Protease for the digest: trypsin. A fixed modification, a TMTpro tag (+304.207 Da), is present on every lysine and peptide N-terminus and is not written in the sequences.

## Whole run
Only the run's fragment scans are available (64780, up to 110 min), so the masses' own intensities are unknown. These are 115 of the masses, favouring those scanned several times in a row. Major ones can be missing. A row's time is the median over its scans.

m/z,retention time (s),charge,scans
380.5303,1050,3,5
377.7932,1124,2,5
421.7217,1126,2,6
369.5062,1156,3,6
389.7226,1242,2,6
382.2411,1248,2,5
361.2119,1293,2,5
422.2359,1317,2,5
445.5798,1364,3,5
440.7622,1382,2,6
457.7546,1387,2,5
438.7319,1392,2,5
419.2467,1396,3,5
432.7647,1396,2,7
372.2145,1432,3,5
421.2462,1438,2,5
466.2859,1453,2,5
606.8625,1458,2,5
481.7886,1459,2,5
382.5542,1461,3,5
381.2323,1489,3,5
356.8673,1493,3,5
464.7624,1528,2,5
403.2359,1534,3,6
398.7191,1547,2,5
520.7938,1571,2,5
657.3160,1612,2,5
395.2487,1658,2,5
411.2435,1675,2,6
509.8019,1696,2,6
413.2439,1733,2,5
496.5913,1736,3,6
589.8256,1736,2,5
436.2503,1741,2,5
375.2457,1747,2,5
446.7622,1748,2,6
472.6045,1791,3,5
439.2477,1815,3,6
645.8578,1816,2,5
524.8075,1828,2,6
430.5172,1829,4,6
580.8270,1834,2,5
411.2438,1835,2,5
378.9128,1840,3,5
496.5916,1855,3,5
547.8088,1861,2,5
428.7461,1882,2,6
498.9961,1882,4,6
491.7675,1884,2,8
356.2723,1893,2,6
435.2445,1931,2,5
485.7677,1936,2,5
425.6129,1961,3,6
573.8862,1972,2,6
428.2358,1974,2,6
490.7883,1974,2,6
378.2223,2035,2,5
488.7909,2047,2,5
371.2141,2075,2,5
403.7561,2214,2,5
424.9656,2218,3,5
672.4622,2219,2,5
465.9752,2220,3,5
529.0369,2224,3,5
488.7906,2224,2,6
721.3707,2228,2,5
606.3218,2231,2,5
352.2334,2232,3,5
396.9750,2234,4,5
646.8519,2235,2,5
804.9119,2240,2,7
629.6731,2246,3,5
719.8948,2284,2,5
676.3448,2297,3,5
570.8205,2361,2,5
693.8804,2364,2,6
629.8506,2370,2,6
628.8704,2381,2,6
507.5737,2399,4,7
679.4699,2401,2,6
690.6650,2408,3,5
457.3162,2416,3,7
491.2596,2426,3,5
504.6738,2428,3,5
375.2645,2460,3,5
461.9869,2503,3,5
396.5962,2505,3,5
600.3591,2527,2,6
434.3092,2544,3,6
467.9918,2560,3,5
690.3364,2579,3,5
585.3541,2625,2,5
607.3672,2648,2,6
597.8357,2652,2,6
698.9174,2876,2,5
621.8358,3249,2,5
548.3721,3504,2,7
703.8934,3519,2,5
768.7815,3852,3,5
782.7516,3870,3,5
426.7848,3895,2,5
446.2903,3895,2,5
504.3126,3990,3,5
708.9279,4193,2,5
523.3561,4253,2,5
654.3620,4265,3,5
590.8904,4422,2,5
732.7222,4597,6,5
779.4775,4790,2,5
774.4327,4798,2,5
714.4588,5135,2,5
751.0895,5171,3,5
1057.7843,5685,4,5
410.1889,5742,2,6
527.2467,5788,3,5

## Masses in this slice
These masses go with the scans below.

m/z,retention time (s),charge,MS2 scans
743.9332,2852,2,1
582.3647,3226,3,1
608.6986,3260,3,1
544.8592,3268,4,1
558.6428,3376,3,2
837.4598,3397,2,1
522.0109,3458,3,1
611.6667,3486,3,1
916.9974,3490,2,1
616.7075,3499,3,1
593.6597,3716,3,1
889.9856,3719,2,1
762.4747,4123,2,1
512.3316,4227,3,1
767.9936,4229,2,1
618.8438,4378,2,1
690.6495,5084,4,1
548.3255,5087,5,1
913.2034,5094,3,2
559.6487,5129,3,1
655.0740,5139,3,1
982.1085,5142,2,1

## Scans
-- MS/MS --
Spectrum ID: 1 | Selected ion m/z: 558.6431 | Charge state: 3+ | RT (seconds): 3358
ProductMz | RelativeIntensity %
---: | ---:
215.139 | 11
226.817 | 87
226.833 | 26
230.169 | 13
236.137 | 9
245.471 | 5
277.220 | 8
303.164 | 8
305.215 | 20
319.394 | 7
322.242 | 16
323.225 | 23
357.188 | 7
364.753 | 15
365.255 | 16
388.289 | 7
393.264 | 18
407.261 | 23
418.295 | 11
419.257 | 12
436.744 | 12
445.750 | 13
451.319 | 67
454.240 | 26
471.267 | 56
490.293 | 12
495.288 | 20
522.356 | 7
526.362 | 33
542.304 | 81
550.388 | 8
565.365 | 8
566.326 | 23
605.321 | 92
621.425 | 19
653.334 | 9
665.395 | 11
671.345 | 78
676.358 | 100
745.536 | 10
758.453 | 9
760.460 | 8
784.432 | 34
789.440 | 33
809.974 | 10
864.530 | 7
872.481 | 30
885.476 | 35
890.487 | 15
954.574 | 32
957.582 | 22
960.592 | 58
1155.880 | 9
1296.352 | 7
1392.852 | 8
Match: NADALTLQ[+0.9840]APAQR
Confidence: very strong
Next best: none
Assigned peaks: 471.267: y4; 236.137: y4(2+); 542.304: y5; 671.345: y6; 784.432: y7; 885.476: y8; 419.257: b1; 490.293: b2; 605.321: b3; 676.358: b4; 789.440: b5; 890.487: b6; 357.188: y3-NH3; 454.240: y4-NH3; 872.481: b6-H2O; 215.139: int(LT); 305.215: tag ion

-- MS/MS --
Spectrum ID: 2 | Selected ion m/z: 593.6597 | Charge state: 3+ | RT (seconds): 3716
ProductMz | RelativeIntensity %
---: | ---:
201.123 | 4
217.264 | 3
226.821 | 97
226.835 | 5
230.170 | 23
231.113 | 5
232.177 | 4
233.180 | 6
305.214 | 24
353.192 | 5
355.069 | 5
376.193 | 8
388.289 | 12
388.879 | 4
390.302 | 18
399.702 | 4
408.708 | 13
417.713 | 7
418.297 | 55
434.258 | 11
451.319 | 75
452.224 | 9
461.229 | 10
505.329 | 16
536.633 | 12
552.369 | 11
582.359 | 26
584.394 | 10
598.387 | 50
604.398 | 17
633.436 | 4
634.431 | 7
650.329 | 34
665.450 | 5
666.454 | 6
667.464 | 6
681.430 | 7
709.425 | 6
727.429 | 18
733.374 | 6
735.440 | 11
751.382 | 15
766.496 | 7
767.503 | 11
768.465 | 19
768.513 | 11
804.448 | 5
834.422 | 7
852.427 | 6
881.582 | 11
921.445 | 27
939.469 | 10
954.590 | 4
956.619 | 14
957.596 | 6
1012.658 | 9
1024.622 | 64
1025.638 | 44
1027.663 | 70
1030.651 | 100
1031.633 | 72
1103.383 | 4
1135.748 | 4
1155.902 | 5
Match: ETDTTSLEFK
Confidence: very strong
Next best: none
Assigned peaks: 451.319: y1; 598.387: y2; 727.429: y3; 434.258: b1; 650.329: b3; 751.382: b4; 852.427: b5; 939.469: b6; 709.425: y3-H2O; 733.374: b4-H2O; 834.422: b5-H2O; 921.445: b6-H2O; 305.214: tag ion

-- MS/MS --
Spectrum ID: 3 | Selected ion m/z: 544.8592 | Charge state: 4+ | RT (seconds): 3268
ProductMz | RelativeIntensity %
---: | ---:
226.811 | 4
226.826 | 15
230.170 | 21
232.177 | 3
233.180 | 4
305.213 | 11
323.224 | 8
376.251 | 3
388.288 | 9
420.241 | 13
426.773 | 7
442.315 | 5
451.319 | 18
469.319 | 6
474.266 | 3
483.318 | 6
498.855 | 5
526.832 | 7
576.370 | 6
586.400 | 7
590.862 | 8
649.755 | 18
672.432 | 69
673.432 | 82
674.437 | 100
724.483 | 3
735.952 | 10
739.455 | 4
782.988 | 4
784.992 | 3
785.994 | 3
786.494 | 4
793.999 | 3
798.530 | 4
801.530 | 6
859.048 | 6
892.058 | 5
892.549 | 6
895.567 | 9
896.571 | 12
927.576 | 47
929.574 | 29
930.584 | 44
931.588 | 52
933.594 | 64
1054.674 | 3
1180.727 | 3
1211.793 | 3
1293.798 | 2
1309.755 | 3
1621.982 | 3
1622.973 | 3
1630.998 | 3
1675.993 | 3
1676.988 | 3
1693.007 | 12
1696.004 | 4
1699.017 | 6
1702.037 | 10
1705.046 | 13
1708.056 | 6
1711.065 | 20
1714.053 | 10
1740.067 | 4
Match: DKLSQIKK
Confidence: strong
Next best: none
Assigned peaks: 451.319: y1; 442.315: y2(2+); 498.855: y3(2+); 1211.793: y5; 586.400: y7(3+); 420.241: b1; 426.773: b2(2+); 483.318: b3(2+); 526.832: b4(2+); 1180.727: b5; 590.862: b5(2+); 1293.798: b6; 305.213: tag ion

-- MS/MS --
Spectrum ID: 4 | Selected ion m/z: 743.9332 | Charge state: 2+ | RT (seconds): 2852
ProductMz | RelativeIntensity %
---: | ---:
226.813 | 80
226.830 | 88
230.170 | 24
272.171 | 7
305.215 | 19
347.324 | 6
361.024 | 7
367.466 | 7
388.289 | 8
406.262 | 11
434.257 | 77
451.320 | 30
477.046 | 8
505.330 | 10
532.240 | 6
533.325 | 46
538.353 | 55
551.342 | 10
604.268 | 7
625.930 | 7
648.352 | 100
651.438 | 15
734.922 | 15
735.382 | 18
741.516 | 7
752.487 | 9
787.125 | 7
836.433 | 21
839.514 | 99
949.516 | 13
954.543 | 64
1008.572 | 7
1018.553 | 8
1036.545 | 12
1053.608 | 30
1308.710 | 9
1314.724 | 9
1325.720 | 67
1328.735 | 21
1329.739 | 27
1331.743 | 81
Match: EVN[+0.9840]STISK
Confidence: very strong
Next best: none
Assigned peaks: 451.320: y1; 538.353: y2; 651.438: y3; 752.487: y4; 839.514: y5; 954.543: y6; 1053.608: y7; 434.257: b1; 533.325: b2; 648.352: b3; 735.382: b4; 836.433: b5; 949.516: b6; 1036.545: b7; 406.262: a1; 505.330: a2; 734.922: precursor-H2O(2+); 305.215: tag ion

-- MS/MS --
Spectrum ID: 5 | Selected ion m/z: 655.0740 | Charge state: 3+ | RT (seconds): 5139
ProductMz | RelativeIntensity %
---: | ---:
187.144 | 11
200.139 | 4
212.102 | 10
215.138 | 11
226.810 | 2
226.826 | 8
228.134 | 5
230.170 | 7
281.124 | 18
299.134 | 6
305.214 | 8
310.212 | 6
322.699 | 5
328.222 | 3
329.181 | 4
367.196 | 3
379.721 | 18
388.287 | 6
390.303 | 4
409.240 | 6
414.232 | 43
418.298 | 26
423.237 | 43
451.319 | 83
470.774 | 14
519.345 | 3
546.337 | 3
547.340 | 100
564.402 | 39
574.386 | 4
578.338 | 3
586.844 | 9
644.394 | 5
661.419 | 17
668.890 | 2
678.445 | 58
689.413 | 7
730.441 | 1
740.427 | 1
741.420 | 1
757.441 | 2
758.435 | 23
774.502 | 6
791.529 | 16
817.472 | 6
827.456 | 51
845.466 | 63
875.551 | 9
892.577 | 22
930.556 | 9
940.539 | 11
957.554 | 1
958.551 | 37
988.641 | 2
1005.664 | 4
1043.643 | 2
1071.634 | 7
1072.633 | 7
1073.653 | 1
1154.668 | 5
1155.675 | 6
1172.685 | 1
Match: IEPNSLITLNLK
Confidence: very strong
Next best: none
Assigned peaks: 451.319: y1; 564.402: y2; 678.445: y3; 791.529: y4; 892.577: y5; 1005.664: y6; 418.298: b1; 547.340: b2; 644.394: b3; 758.435: b4; 845.466: b5; 958.551: b6; 1071.634: b7; 1172.685: b8; 661.419: y3-NH3; 774.502: y4-NH3; 875.551: y5-NH3; 988.641: y6-NH3; 740.427: b4-H2O; 827.456: b5-H2O; 940.539: b6-H2O; 1154.668: b8-H2O; 390.303: a1; 519.345: a2; 730.441: a4; 817.472: a5; 930.556: a6; 1043.643: a7; 187.144: int(IT-CO); 200.139: int(LN-CO); 212.102: int(PN); 215.138: int(IT); 228.134: int(LN); 281.124: int(PNS-H2O); 299.134: int(PNS); 310.212: int(LIT-H2O); 328.222: int(LIT); 329.181: int(TLN); 305.214: tag ion; 1072.633: b7 13C; 1155.675: b8-H2O 13C

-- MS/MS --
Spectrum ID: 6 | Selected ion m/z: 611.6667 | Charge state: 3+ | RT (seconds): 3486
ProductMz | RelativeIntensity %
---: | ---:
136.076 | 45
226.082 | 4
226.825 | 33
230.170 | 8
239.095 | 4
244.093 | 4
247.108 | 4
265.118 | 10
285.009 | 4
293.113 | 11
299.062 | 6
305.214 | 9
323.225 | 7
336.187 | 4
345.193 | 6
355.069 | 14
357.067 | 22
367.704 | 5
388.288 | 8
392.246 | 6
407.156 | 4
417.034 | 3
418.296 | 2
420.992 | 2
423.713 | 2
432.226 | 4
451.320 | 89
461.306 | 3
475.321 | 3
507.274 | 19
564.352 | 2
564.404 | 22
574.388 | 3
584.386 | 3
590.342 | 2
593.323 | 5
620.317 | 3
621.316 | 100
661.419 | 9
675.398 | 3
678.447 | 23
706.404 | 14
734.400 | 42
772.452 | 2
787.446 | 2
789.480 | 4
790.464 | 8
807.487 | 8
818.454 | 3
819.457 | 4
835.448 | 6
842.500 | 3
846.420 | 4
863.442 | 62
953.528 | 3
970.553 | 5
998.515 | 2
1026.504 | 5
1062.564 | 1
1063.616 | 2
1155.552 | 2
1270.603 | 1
Match: SDNIEYENLK
Confidence: very strong
Next best: none
Assigned peaks: 451.320: y1; 564.404: y2; 678.447: y3; 807.487: y4; 970.553: y5; 392.246: b1; 507.274: b2; 621.316: b3; 734.400: b4; 863.442: b5; 1026.504: b6; 1155.552: b7; 661.419: y3-NH3; 789.480: y4-H2O; 790.464: y4-NH3; 953.528: y5-NH3; 846.420: b5-NH3; 593.323: a3; 706.404: a4; 835.448: a5; 998.515: a6; 226.082: int(EN-H2O); 244.093: int(EN); 265.118: int(EY-CO); 293.113: int(EY); 407.156: int(YEN); 136.076: imm(Y); 305.214: tag ion

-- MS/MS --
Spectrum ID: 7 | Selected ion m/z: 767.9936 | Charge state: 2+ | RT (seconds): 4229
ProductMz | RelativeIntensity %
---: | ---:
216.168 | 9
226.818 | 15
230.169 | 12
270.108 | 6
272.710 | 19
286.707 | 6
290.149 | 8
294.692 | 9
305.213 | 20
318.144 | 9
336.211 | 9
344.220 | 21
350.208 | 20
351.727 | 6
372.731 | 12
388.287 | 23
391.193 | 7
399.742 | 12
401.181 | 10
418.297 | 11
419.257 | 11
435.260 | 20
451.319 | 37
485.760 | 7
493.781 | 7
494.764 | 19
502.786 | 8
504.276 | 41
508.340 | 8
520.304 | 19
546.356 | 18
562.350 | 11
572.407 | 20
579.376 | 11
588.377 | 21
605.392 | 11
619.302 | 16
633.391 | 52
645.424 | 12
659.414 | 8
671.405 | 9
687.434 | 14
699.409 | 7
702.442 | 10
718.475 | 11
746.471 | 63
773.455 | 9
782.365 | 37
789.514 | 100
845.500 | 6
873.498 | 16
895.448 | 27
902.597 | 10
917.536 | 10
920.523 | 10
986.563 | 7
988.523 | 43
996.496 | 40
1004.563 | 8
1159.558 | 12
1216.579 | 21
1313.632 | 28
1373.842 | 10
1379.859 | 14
Match: NTLIPLQK
Confidence: very strong
Next best: none
Assigned peaks: 451.319: y1; 579.376: y2; 789.514: y4; 902.597: y5; 508.340: y6(2+); 419.257: b1; 520.304: b2; 633.391: b3; 746.471: b4; 562.350: y2-NH3; 605.392: a3; 718.475: a4; 305.213: tag ion
Likely also present: LQVGSQSYTIFNAHK (3+, m/z 767.76): 546.356: b2; 588.377: y2; 645.424: b3; 659.414: y3; 702.442: b4; 773.455: y4; 917.536: b6; 920.523: y5; 1004.563: b7

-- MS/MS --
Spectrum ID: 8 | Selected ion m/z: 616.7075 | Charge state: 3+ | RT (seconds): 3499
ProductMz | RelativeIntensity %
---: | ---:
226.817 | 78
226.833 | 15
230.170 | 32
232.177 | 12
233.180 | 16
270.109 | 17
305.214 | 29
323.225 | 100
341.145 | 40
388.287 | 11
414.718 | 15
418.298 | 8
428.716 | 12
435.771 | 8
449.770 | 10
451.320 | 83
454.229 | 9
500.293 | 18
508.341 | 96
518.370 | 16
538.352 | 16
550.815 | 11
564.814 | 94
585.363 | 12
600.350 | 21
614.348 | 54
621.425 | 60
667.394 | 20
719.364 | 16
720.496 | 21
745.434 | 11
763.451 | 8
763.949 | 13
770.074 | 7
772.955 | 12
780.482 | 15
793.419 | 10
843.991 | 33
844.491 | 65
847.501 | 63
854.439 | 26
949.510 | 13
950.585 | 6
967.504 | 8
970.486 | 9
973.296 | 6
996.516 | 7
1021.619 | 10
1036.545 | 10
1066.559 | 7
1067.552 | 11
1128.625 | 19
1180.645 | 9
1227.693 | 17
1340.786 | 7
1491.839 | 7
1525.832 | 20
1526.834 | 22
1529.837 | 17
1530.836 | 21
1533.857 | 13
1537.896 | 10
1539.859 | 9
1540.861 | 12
Match: DNPSPLTVVLGK
Confidence: strong
Next best: none
Assigned peaks: 451.320: y1; 508.341: y2; 621.425: y3; 720.496: y4; 1128.625: b8; 1227.693: b9; 1340.786: b10; 305.214: tag ion

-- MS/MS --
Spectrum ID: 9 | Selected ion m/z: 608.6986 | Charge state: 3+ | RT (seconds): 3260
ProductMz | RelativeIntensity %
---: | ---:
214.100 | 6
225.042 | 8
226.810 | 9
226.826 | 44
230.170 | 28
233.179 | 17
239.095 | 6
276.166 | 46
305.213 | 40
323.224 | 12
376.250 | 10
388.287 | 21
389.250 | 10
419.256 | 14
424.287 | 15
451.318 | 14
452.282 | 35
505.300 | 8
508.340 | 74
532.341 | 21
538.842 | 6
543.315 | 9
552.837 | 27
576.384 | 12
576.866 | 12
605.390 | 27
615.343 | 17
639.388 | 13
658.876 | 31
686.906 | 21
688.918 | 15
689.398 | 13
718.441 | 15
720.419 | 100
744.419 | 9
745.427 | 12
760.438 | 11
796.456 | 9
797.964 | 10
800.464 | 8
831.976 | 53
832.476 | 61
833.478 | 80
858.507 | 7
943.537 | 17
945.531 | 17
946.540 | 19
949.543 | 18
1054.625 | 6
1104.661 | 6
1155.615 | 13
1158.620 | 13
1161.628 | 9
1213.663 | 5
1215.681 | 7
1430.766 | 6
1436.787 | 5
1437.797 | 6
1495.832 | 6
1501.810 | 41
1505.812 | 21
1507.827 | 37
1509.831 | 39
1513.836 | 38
Match: FYGKPDGK
Confidence: very strong
Next best: none
Assigned peaks: 451.318: y1; 508.340: y2; 720.419: y4; 576.866: y5(2+); 686.906: y7(2+); 452.282: b1; 615.343: b2; 1104.661: b4; 552.837: b4(2+); 658.876: b6(2+); 424.287: a1; 305.213: tag ion

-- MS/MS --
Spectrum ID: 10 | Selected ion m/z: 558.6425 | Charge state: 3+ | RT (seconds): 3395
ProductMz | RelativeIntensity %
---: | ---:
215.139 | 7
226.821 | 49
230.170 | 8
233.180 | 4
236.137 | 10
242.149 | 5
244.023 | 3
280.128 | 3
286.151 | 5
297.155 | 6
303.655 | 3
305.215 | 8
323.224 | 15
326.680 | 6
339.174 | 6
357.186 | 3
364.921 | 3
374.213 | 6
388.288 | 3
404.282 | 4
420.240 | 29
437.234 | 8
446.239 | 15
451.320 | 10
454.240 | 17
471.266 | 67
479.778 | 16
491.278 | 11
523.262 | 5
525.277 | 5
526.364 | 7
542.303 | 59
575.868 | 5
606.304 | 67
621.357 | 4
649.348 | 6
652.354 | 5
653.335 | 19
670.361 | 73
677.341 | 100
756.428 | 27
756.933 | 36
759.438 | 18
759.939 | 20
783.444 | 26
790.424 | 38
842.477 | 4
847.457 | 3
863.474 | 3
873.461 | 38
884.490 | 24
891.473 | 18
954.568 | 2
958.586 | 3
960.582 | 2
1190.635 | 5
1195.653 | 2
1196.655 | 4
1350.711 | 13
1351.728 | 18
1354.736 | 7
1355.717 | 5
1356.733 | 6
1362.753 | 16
Same precursor as scan 1. A modification may sit on another residue here, which would move the fragments between the two sites. Shared peaks include that scan's y4, y4(2+) and y5.
Match: N[+0.9840]ADALTLQAPAQR
Confidence: very strong
Next best: none
Assigned peaks: 374.213: y3; 471.266: y4; 236.137: y4(2+); 542.303: y5; 670.361: y6; 783.444: y7; 884.490: y8; 420.240: b1; 491.278: b2; 606.304: b3; 677.341: b4; 790.424: b5; 891.473: b6; 286.151: y2-NH3; 357.186: y3-NH3; 454.240: y4-NH3; 525.277: y5-NH3; 653.335: y6-NH3; 873.461: b6-H2O; 649.348: a4; 863.474: a6; 215.139: int(LT); 242.149: int(LQ); 297.155: int(QAP); 305.215: tag ion

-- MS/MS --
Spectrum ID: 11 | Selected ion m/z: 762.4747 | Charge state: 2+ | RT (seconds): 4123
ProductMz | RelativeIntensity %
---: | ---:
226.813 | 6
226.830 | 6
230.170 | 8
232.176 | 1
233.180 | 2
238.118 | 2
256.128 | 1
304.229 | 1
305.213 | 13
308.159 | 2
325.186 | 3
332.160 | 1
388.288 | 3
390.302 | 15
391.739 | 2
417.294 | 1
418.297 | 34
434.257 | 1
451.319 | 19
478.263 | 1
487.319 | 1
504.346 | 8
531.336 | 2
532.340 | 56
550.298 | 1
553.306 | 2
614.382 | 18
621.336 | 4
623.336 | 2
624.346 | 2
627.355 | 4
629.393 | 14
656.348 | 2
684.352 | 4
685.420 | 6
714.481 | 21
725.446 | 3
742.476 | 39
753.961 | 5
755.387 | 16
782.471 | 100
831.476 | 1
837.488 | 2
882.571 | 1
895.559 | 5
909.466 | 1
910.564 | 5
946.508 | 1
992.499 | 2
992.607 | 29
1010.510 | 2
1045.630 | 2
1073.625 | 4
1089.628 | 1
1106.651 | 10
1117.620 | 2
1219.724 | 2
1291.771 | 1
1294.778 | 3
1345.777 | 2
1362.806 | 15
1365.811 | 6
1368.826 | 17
Match: LNPLPAYK
Confidence: very strong
Next best: none
Assigned peaks: 451.319: y1; 614.382: y2; 685.420: y3; 782.471: y4; 391.739: y4(2+); 895.559: y5; 992.607: y6; 1106.651: y7; 418.297: b1; 532.340: b2; 629.393: b3; 742.476: b4; 910.564: b6; 1073.625: b7; 1089.628: y7-NH3; 725.446: b4-NH3; 390.302: a1; 504.346: a2; 714.481: a4; 882.571: a6; 1045.630: a7; 753.961: precursor-NH3(2+); 325.186: int(NPL); 332.160: int(PAY); 305.213: tag ion

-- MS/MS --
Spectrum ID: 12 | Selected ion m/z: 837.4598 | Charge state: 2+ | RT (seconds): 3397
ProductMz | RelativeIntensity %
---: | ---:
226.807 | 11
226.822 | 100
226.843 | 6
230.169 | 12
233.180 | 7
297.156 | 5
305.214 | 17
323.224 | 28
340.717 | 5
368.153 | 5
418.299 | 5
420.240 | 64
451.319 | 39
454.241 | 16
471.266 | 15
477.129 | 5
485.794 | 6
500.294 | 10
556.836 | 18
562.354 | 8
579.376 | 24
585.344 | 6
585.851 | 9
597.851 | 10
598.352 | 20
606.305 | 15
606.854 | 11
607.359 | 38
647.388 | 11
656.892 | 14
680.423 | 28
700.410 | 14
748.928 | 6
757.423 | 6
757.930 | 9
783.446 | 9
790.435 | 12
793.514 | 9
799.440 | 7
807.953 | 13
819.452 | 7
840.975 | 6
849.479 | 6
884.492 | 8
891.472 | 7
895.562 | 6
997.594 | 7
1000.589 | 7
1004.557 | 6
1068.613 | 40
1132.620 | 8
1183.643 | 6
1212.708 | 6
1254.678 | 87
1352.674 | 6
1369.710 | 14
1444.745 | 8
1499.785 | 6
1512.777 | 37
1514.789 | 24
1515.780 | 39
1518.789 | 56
The same neutral mass as scan 10, in a different charge state and at about the same time. Recurring here: scan 10's b1, b3, b6, y4, y7 and y8.
Match: N[+0.9840]ADALTLQAPAQR
Confidence: very strong
Next best: none
Assigned peaks: 471.266: y4; 783.446: y7; 884.492: y8; 1068.613: y10; 1183.643: y11; 1254.678: y12; 420.240: b1; 606.305: b3; 891.472: b6; 1004.557: b7; 1132.620: b8; 454.241: y4-NH3; 297.156: int(QAP); 305.214: tag ion

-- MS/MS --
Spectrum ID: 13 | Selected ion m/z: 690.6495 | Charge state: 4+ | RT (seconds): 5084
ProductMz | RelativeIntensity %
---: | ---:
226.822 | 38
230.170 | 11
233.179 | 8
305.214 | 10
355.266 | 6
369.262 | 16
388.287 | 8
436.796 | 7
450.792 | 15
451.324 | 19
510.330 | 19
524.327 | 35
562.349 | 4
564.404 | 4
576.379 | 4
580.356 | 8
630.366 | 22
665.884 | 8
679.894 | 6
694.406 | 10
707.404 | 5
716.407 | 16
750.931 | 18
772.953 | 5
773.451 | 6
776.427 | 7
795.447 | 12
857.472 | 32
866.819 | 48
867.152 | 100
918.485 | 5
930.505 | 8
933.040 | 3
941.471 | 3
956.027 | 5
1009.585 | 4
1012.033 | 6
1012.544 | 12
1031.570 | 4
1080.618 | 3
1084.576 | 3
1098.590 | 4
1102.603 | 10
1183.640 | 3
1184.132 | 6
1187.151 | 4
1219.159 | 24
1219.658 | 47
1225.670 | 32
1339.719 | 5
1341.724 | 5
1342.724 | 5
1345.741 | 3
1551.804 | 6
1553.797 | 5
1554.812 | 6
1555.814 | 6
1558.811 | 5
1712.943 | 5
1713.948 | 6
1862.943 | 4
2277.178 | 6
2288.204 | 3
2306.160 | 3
Match: no peptide assigned

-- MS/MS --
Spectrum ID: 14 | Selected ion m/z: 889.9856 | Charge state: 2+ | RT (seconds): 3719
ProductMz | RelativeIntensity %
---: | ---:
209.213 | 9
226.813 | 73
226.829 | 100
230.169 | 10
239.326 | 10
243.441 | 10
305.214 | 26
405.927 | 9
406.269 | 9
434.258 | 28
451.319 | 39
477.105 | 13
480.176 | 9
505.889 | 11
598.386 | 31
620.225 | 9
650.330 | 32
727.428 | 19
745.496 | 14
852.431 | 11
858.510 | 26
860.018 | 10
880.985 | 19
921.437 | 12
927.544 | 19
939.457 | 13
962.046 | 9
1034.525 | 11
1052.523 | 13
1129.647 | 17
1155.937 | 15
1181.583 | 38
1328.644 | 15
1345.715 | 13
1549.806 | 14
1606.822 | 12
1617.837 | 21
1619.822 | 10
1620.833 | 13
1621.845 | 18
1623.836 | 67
Same neutral mass as scan 2, in a different charge state and at about the same time. Shared peaks include scan 2's b1, b3, b5, b6, y1, y2 and y3.
Match: ETDTTSLEFK
Confidence: very strong
Next best: none
Assigned peaks: 451.319: y1; 598.386: y2; 727.428: y3; 927.544: y5; 1129.647: y7; 1345.715: y9; 434.258: b1; 650.330: b3; 852.431: b5; 939.457: b6; 1181.583: b8; 1328.644: b9; 921.437: b6-H2O; 1034.525: b7-H2O; 880.985: precursor-H2O(2+); 305.214: tag ion

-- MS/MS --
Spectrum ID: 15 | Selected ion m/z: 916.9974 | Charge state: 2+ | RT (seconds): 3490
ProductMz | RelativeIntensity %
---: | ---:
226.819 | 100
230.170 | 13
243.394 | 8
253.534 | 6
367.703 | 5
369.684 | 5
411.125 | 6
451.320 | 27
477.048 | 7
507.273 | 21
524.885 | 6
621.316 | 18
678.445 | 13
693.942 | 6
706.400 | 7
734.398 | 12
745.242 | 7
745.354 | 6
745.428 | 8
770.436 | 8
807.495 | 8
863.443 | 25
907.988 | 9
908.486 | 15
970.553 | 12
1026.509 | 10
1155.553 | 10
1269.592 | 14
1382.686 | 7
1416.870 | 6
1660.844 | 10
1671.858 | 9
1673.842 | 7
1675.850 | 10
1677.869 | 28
The same neutral mass as scan 6, at another charge and at about the same time. The peaks in common include that scan's b4, b5, b6, b7, y1, y3, y4 and y5.
Match: SDNIEYENLK
Confidence: very strong
Next best: none
Assigned peaks: 451.320: y1; 678.445: y3; 807.495: y4; 970.553: y5; 507.273: b2; 621.316: b3; 734.398: b4; 863.443: b5; 1026.509: b6; 1155.553: b7; 1269.592: b8; 1382.686: b9; 706.400: a4; 907.988: precursor-H2O(2+); 908.486: precursor-NH3(2+)

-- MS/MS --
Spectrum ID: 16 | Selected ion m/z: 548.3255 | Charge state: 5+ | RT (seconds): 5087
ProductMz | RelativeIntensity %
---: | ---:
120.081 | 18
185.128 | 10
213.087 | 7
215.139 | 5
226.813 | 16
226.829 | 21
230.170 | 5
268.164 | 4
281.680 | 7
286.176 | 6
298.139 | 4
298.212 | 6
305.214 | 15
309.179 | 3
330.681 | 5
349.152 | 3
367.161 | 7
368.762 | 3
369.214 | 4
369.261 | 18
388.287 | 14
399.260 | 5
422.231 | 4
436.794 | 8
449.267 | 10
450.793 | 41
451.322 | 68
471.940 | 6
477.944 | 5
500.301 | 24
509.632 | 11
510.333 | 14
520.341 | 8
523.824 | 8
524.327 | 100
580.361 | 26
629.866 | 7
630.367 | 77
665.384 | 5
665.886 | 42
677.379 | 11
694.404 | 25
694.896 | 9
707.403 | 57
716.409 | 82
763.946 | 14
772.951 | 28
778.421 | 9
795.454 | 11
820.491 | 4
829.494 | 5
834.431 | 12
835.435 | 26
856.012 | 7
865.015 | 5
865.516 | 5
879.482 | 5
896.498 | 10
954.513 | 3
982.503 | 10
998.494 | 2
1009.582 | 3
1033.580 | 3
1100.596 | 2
Match: KYFPDATILALTTNEK
Confidence: very strong
Next best: none
Assigned peaks: 451.322: y1; 580.361: y2; 694.404: y3; 795.454: y4; 896.498: y5; 1009.582: y6; 369.261: b1(2+); 450.793: b2(2+); 524.327: b3(2+); 630.367: b5(2+); 665.886: b6(2+); 716.409: b7(2+); 772.951: b8(2+); 829.494: b9(2+); 865.015: b10(2+); 281.680: y2-H2O(2+); 677.379: y3-NH3; 778.421: y4-NH3; 707.403: b7-H2O(2+); 763.946: b8-H2O(2+); 820.491: b9-H2O(2+); 856.012: b10-H2O(2+); 185.128: int(LA); 213.087: int(PD); 215.139: int(TI); 268.164: int(ATI-H2O); 286.176: int(ATI); 298.212: int(ILA); 399.260: int(ATIL); 120.081: imm(F); 305.214: tag ion; 865.516: b10(2+) 13C

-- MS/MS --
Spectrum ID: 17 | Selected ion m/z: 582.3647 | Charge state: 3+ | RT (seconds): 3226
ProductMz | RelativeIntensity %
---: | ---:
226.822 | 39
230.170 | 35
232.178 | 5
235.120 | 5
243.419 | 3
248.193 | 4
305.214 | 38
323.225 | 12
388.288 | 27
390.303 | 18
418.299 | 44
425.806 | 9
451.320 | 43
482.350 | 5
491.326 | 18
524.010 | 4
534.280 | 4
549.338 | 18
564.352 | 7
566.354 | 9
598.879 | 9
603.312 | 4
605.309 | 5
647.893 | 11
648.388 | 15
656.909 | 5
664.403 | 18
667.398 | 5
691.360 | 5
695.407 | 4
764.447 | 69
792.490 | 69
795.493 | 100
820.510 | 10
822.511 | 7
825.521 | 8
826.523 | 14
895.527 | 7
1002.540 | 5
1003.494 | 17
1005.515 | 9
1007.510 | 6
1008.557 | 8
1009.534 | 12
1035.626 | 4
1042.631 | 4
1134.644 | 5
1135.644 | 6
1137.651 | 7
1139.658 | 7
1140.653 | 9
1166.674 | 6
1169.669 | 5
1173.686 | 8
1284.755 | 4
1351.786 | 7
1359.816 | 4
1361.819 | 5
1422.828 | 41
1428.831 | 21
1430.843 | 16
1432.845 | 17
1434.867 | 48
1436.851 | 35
Match: IMKPTDK
Confidence: very strong
Next best: none
Assigned peaks: 451.320: y1; 566.354: y2; 667.398: y3; 764.447: y4; 598.879: y5(2+); 664.403: y6(2+); 418.299: b1; 549.338: b2; 491.326: b3(2+); 647.893: b6(2+); 390.303: a1; 305.214: tag ion

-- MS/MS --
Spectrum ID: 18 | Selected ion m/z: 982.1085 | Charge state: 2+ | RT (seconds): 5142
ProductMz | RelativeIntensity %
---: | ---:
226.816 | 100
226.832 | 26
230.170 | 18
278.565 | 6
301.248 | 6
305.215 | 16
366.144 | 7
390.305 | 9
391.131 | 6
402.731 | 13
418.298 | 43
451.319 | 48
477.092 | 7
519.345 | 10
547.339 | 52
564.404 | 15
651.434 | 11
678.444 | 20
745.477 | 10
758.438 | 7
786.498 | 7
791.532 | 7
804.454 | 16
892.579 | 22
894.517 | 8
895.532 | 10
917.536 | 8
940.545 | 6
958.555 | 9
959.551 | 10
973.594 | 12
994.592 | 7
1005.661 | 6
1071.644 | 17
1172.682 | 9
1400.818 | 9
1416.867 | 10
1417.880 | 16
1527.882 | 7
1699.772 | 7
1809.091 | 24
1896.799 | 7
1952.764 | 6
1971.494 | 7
The same neutral mass as scan 5, at another charge and at about the same time. Recurring here: that scan's b7, b8, y1, y2, y3, y4, y5 and y6.
Match: IEPNSLITLNLK
Confidence: very strong
Next best: none
Assigned peaks: 451.319: y1; 564.404: y2; 678.444: y3; 791.532: y4; 892.579: y5; 1005.661: y6; 1416.867: y10; 418.298: b1; 547.339: b2; 758.438: b4; 958.555: b6; 1071.644: b7; 1172.682: b8; 940.545: b6-H2O; 390.305: a1; 519.345: a2; 973.594: precursor-NH3(2+); 305.215: tag ion; 959.551: b6 13C; 1417.880: y10 13C

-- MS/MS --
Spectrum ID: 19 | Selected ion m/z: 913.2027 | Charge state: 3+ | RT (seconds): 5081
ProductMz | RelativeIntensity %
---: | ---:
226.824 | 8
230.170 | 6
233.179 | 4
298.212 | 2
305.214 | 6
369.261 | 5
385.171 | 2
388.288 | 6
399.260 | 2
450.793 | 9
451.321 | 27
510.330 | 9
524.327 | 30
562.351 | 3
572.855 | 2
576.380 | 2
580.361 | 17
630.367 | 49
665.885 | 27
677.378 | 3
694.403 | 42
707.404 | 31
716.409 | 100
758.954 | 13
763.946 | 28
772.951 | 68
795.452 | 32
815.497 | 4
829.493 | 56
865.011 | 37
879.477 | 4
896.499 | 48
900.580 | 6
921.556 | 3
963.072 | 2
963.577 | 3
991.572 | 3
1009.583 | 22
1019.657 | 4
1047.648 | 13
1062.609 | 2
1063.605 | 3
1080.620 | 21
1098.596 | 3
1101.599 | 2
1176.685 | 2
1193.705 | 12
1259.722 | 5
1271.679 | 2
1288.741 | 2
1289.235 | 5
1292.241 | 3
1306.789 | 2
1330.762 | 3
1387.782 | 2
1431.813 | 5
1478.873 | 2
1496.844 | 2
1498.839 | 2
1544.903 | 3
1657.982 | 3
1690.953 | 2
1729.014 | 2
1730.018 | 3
The same neutral mass as scan 16, at another charge and at about the same time. Recurring here: scan 16's b9(2+), b10(2+), y1, y2, y3, y4, y5 and y6.
Match: KYFPDATILALTTNEK
Confidence: very strong
Next best: none
Assigned peaks: 451.321: y1; 580.361: y2; 694.403: y3; 795.452: y4; 896.499: y5; 1009.583: y6; 1080.620: y7; 1193.705: y8; 1306.789: y9; 1478.873: y11; 1690.953: y13; 369.261: b1(2+); 900.580: b2; 450.793: b2(2+); 1047.648: b3; 524.327: b3(2+); 572.855: b4(2+); 1259.722: b5; 630.367: b5(2+); 1330.762: b6; 665.885: b6(2+); 1431.813: b7; 716.409: b7(2+); 1544.903: b8; 772.951: b8(2+); 1657.982: b9; 829.493: b9(2+); 1729.014: b10; 865.011: b10(2+); 921.556: b11(2+); 562.351: y2-H2O; 677.378: y3-NH3; 879.477: y5-NH3; 991.572: y6-H2O; 1062.609: y7-H2O; 1176.685: y8-NH3; 707.404: b7-H2O(2+); 763.946: b8-H2O(2+); 963.072: b12-H2O(2+); 1019.657: a3; 298.212: int(ILA); 385.171: int(PDAT); 399.260: int(ATIL); 305.214: tag ion; 963.577: b12-H2O(2+) 13C; 1063.605: y7-H2O 13C; 1730.018: b10 13C

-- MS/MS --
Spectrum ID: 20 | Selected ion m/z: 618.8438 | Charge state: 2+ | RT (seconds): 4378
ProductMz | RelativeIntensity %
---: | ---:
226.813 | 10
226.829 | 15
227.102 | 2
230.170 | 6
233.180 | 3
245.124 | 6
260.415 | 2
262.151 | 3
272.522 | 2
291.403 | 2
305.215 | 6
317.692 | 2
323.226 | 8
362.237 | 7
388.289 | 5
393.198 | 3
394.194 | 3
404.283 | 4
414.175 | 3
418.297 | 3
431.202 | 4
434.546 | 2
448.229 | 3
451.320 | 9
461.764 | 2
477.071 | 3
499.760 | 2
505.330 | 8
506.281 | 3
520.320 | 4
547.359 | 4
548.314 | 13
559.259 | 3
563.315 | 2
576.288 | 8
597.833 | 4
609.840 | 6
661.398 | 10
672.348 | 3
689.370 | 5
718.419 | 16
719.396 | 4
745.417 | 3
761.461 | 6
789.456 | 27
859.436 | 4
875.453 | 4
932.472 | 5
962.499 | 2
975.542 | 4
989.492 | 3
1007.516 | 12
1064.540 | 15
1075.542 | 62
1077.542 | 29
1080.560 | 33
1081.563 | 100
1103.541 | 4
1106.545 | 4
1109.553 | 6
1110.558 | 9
Match: GWIGAWSR
Confidence: very strong
Next best: none
Assigned peaks: 262.151: y2; 448.229: y3; 576.288: y5; 689.370: y6; 875.453: y7; 362.237: b1; 548.314: b2; 661.398: b3; 718.419: b4; 789.456: b5; 975.542: b6; 245.124: y2-NH3; 431.202: y3-NH3; 559.259: y5-NH3; 672.348: y6-NH3; 520.320: a2; 761.461: a5; 609.840: precursor-H2O(2+); 305.215: tag ion

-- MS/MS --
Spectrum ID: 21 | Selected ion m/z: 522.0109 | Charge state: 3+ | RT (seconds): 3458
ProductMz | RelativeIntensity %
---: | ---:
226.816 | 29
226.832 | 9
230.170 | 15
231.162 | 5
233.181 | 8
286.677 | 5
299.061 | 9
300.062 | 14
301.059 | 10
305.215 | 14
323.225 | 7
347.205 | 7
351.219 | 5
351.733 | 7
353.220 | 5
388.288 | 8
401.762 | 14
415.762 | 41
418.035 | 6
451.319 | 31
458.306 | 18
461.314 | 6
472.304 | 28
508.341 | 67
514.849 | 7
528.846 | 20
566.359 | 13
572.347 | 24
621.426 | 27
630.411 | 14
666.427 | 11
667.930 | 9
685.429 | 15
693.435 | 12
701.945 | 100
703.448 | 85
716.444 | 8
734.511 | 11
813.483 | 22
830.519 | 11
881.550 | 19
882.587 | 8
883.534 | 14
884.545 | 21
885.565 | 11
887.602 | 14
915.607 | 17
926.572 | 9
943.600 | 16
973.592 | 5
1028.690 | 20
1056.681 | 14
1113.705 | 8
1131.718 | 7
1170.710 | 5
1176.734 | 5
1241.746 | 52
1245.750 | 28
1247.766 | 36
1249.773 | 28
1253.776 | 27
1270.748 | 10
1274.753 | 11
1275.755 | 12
Match: RQLQLIGK
Confidence: very strong
Next best: none
Assigned peaks: 451.319: y1; 508.341: y2; 621.426: y3; 734.511: y4; 461.314: b1; 231.162: b1(2+); 351.733: b3(2+); 830.519: b4; 415.762: b4(2+); 943.600: b5; 472.304: b5(2+); 1056.681: b6; 528.846: b6(2+); 1113.705: b7; 572.347: b2-NH3; 286.677: b2-NH3(2+); 685.429: b3-NH3; 813.483: b4-NH3; 926.572: b5-NH3; 915.607: a5; 1028.690: a6; 305.215: tag ion

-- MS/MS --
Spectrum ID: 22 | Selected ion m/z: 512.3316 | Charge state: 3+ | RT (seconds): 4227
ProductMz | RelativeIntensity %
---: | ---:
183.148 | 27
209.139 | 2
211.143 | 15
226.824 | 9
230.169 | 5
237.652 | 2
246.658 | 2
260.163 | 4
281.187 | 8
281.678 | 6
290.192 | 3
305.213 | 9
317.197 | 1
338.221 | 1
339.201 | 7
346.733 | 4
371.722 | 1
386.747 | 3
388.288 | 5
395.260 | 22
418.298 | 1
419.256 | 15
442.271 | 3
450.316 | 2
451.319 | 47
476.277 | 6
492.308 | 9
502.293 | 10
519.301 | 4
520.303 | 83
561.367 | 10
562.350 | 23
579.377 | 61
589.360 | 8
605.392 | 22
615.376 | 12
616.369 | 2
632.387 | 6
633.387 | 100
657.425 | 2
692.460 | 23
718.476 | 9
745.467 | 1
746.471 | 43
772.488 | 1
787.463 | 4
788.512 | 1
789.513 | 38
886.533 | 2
The same neutral mass as scan 7, at another charge and at about the same time. Shared peaks include that scan's b1, b2, b3, b4, y1, y2 and y4.
Match: NTLIPLQK
Confidence: very strong
Next best: none
Assigned peaks: 451.319: y1; 579.377: y2; 290.192: y2(2+); 692.460: y3; 346.733: y3(2+); 789.513: y4; 395.260: y4(2+); 419.256: b1; 520.303: b2; 633.387: b3; 746.471: b4; 561.367: y2-H2O; 562.350: y2-NH3; 281.678: y2-NH3(2+); 338.221: y3-NH3(2+); 772.488: y4-NH3; 386.747: y4-NH3(2+); 502.293: b2-H2O; 615.376: b3-H2O; 492.308: a2; 605.392: a3; 718.476: a4; 183.148: int(IP-CO); 211.143: int(IP); 339.201: int(PLQ); 305.213: tag ion

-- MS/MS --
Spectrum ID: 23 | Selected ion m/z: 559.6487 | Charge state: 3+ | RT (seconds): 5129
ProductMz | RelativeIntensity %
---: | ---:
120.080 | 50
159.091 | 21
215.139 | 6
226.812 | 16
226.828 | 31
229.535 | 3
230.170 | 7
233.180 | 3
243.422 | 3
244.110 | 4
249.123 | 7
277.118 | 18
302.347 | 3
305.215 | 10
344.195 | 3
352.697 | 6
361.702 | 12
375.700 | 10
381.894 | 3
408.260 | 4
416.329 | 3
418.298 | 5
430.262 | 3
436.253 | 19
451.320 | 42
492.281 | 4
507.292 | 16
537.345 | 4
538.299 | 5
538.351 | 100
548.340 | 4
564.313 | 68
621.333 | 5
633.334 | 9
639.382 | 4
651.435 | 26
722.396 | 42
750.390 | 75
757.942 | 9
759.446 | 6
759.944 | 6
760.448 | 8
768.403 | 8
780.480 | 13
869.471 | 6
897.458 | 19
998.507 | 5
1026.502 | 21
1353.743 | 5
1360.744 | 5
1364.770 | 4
Match: MAGWFELSK
Confidence: very strong
Next best: none
Assigned peaks: 451.320: y1; 538.351: y2; 651.435: y3; 780.480: y4; 436.253: b1; 507.292: b2; 564.313: b3; 750.390: b4; 897.458: b5; 1026.502: b6; 408.260: a1; 722.396: a4; 869.471: a5; 998.507: a6; 249.123: int(FE-CO); 277.118: int(FE); 120.080: imm(F); 159.091: imm(W); 305.215: tag ion

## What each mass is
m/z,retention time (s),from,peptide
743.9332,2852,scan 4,EVN[+0.9840]STISK
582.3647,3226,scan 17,IMKPTDK
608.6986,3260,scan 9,FYGKPDGK
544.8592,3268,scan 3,DKLSQIKK
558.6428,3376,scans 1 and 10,N[+0.9840]ADALTLQAPAQR
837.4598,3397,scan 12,N[+0.9840]ADALTLQAPAQR
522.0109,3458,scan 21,RQLQLIGK
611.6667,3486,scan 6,SDNIEYENLK
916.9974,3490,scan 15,SDNIEYENLK
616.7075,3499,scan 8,DNPSPLTVVLGK
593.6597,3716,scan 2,ETDTTSLEFK
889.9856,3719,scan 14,ETDTTSLEFK
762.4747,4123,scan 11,LNPLPAYK
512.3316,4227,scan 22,NTLIPLQK
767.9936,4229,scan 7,NTLIPLQK
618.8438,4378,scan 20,GWIGAWSR
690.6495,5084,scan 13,not assigned
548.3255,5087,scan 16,KYFPDATILALTTNEK
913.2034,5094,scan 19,KYFPDATILALTTNEK
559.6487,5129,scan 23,MAGWFELSK
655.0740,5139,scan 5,IEPNSLITLNLK
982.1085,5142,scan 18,IEPNSLITLNLK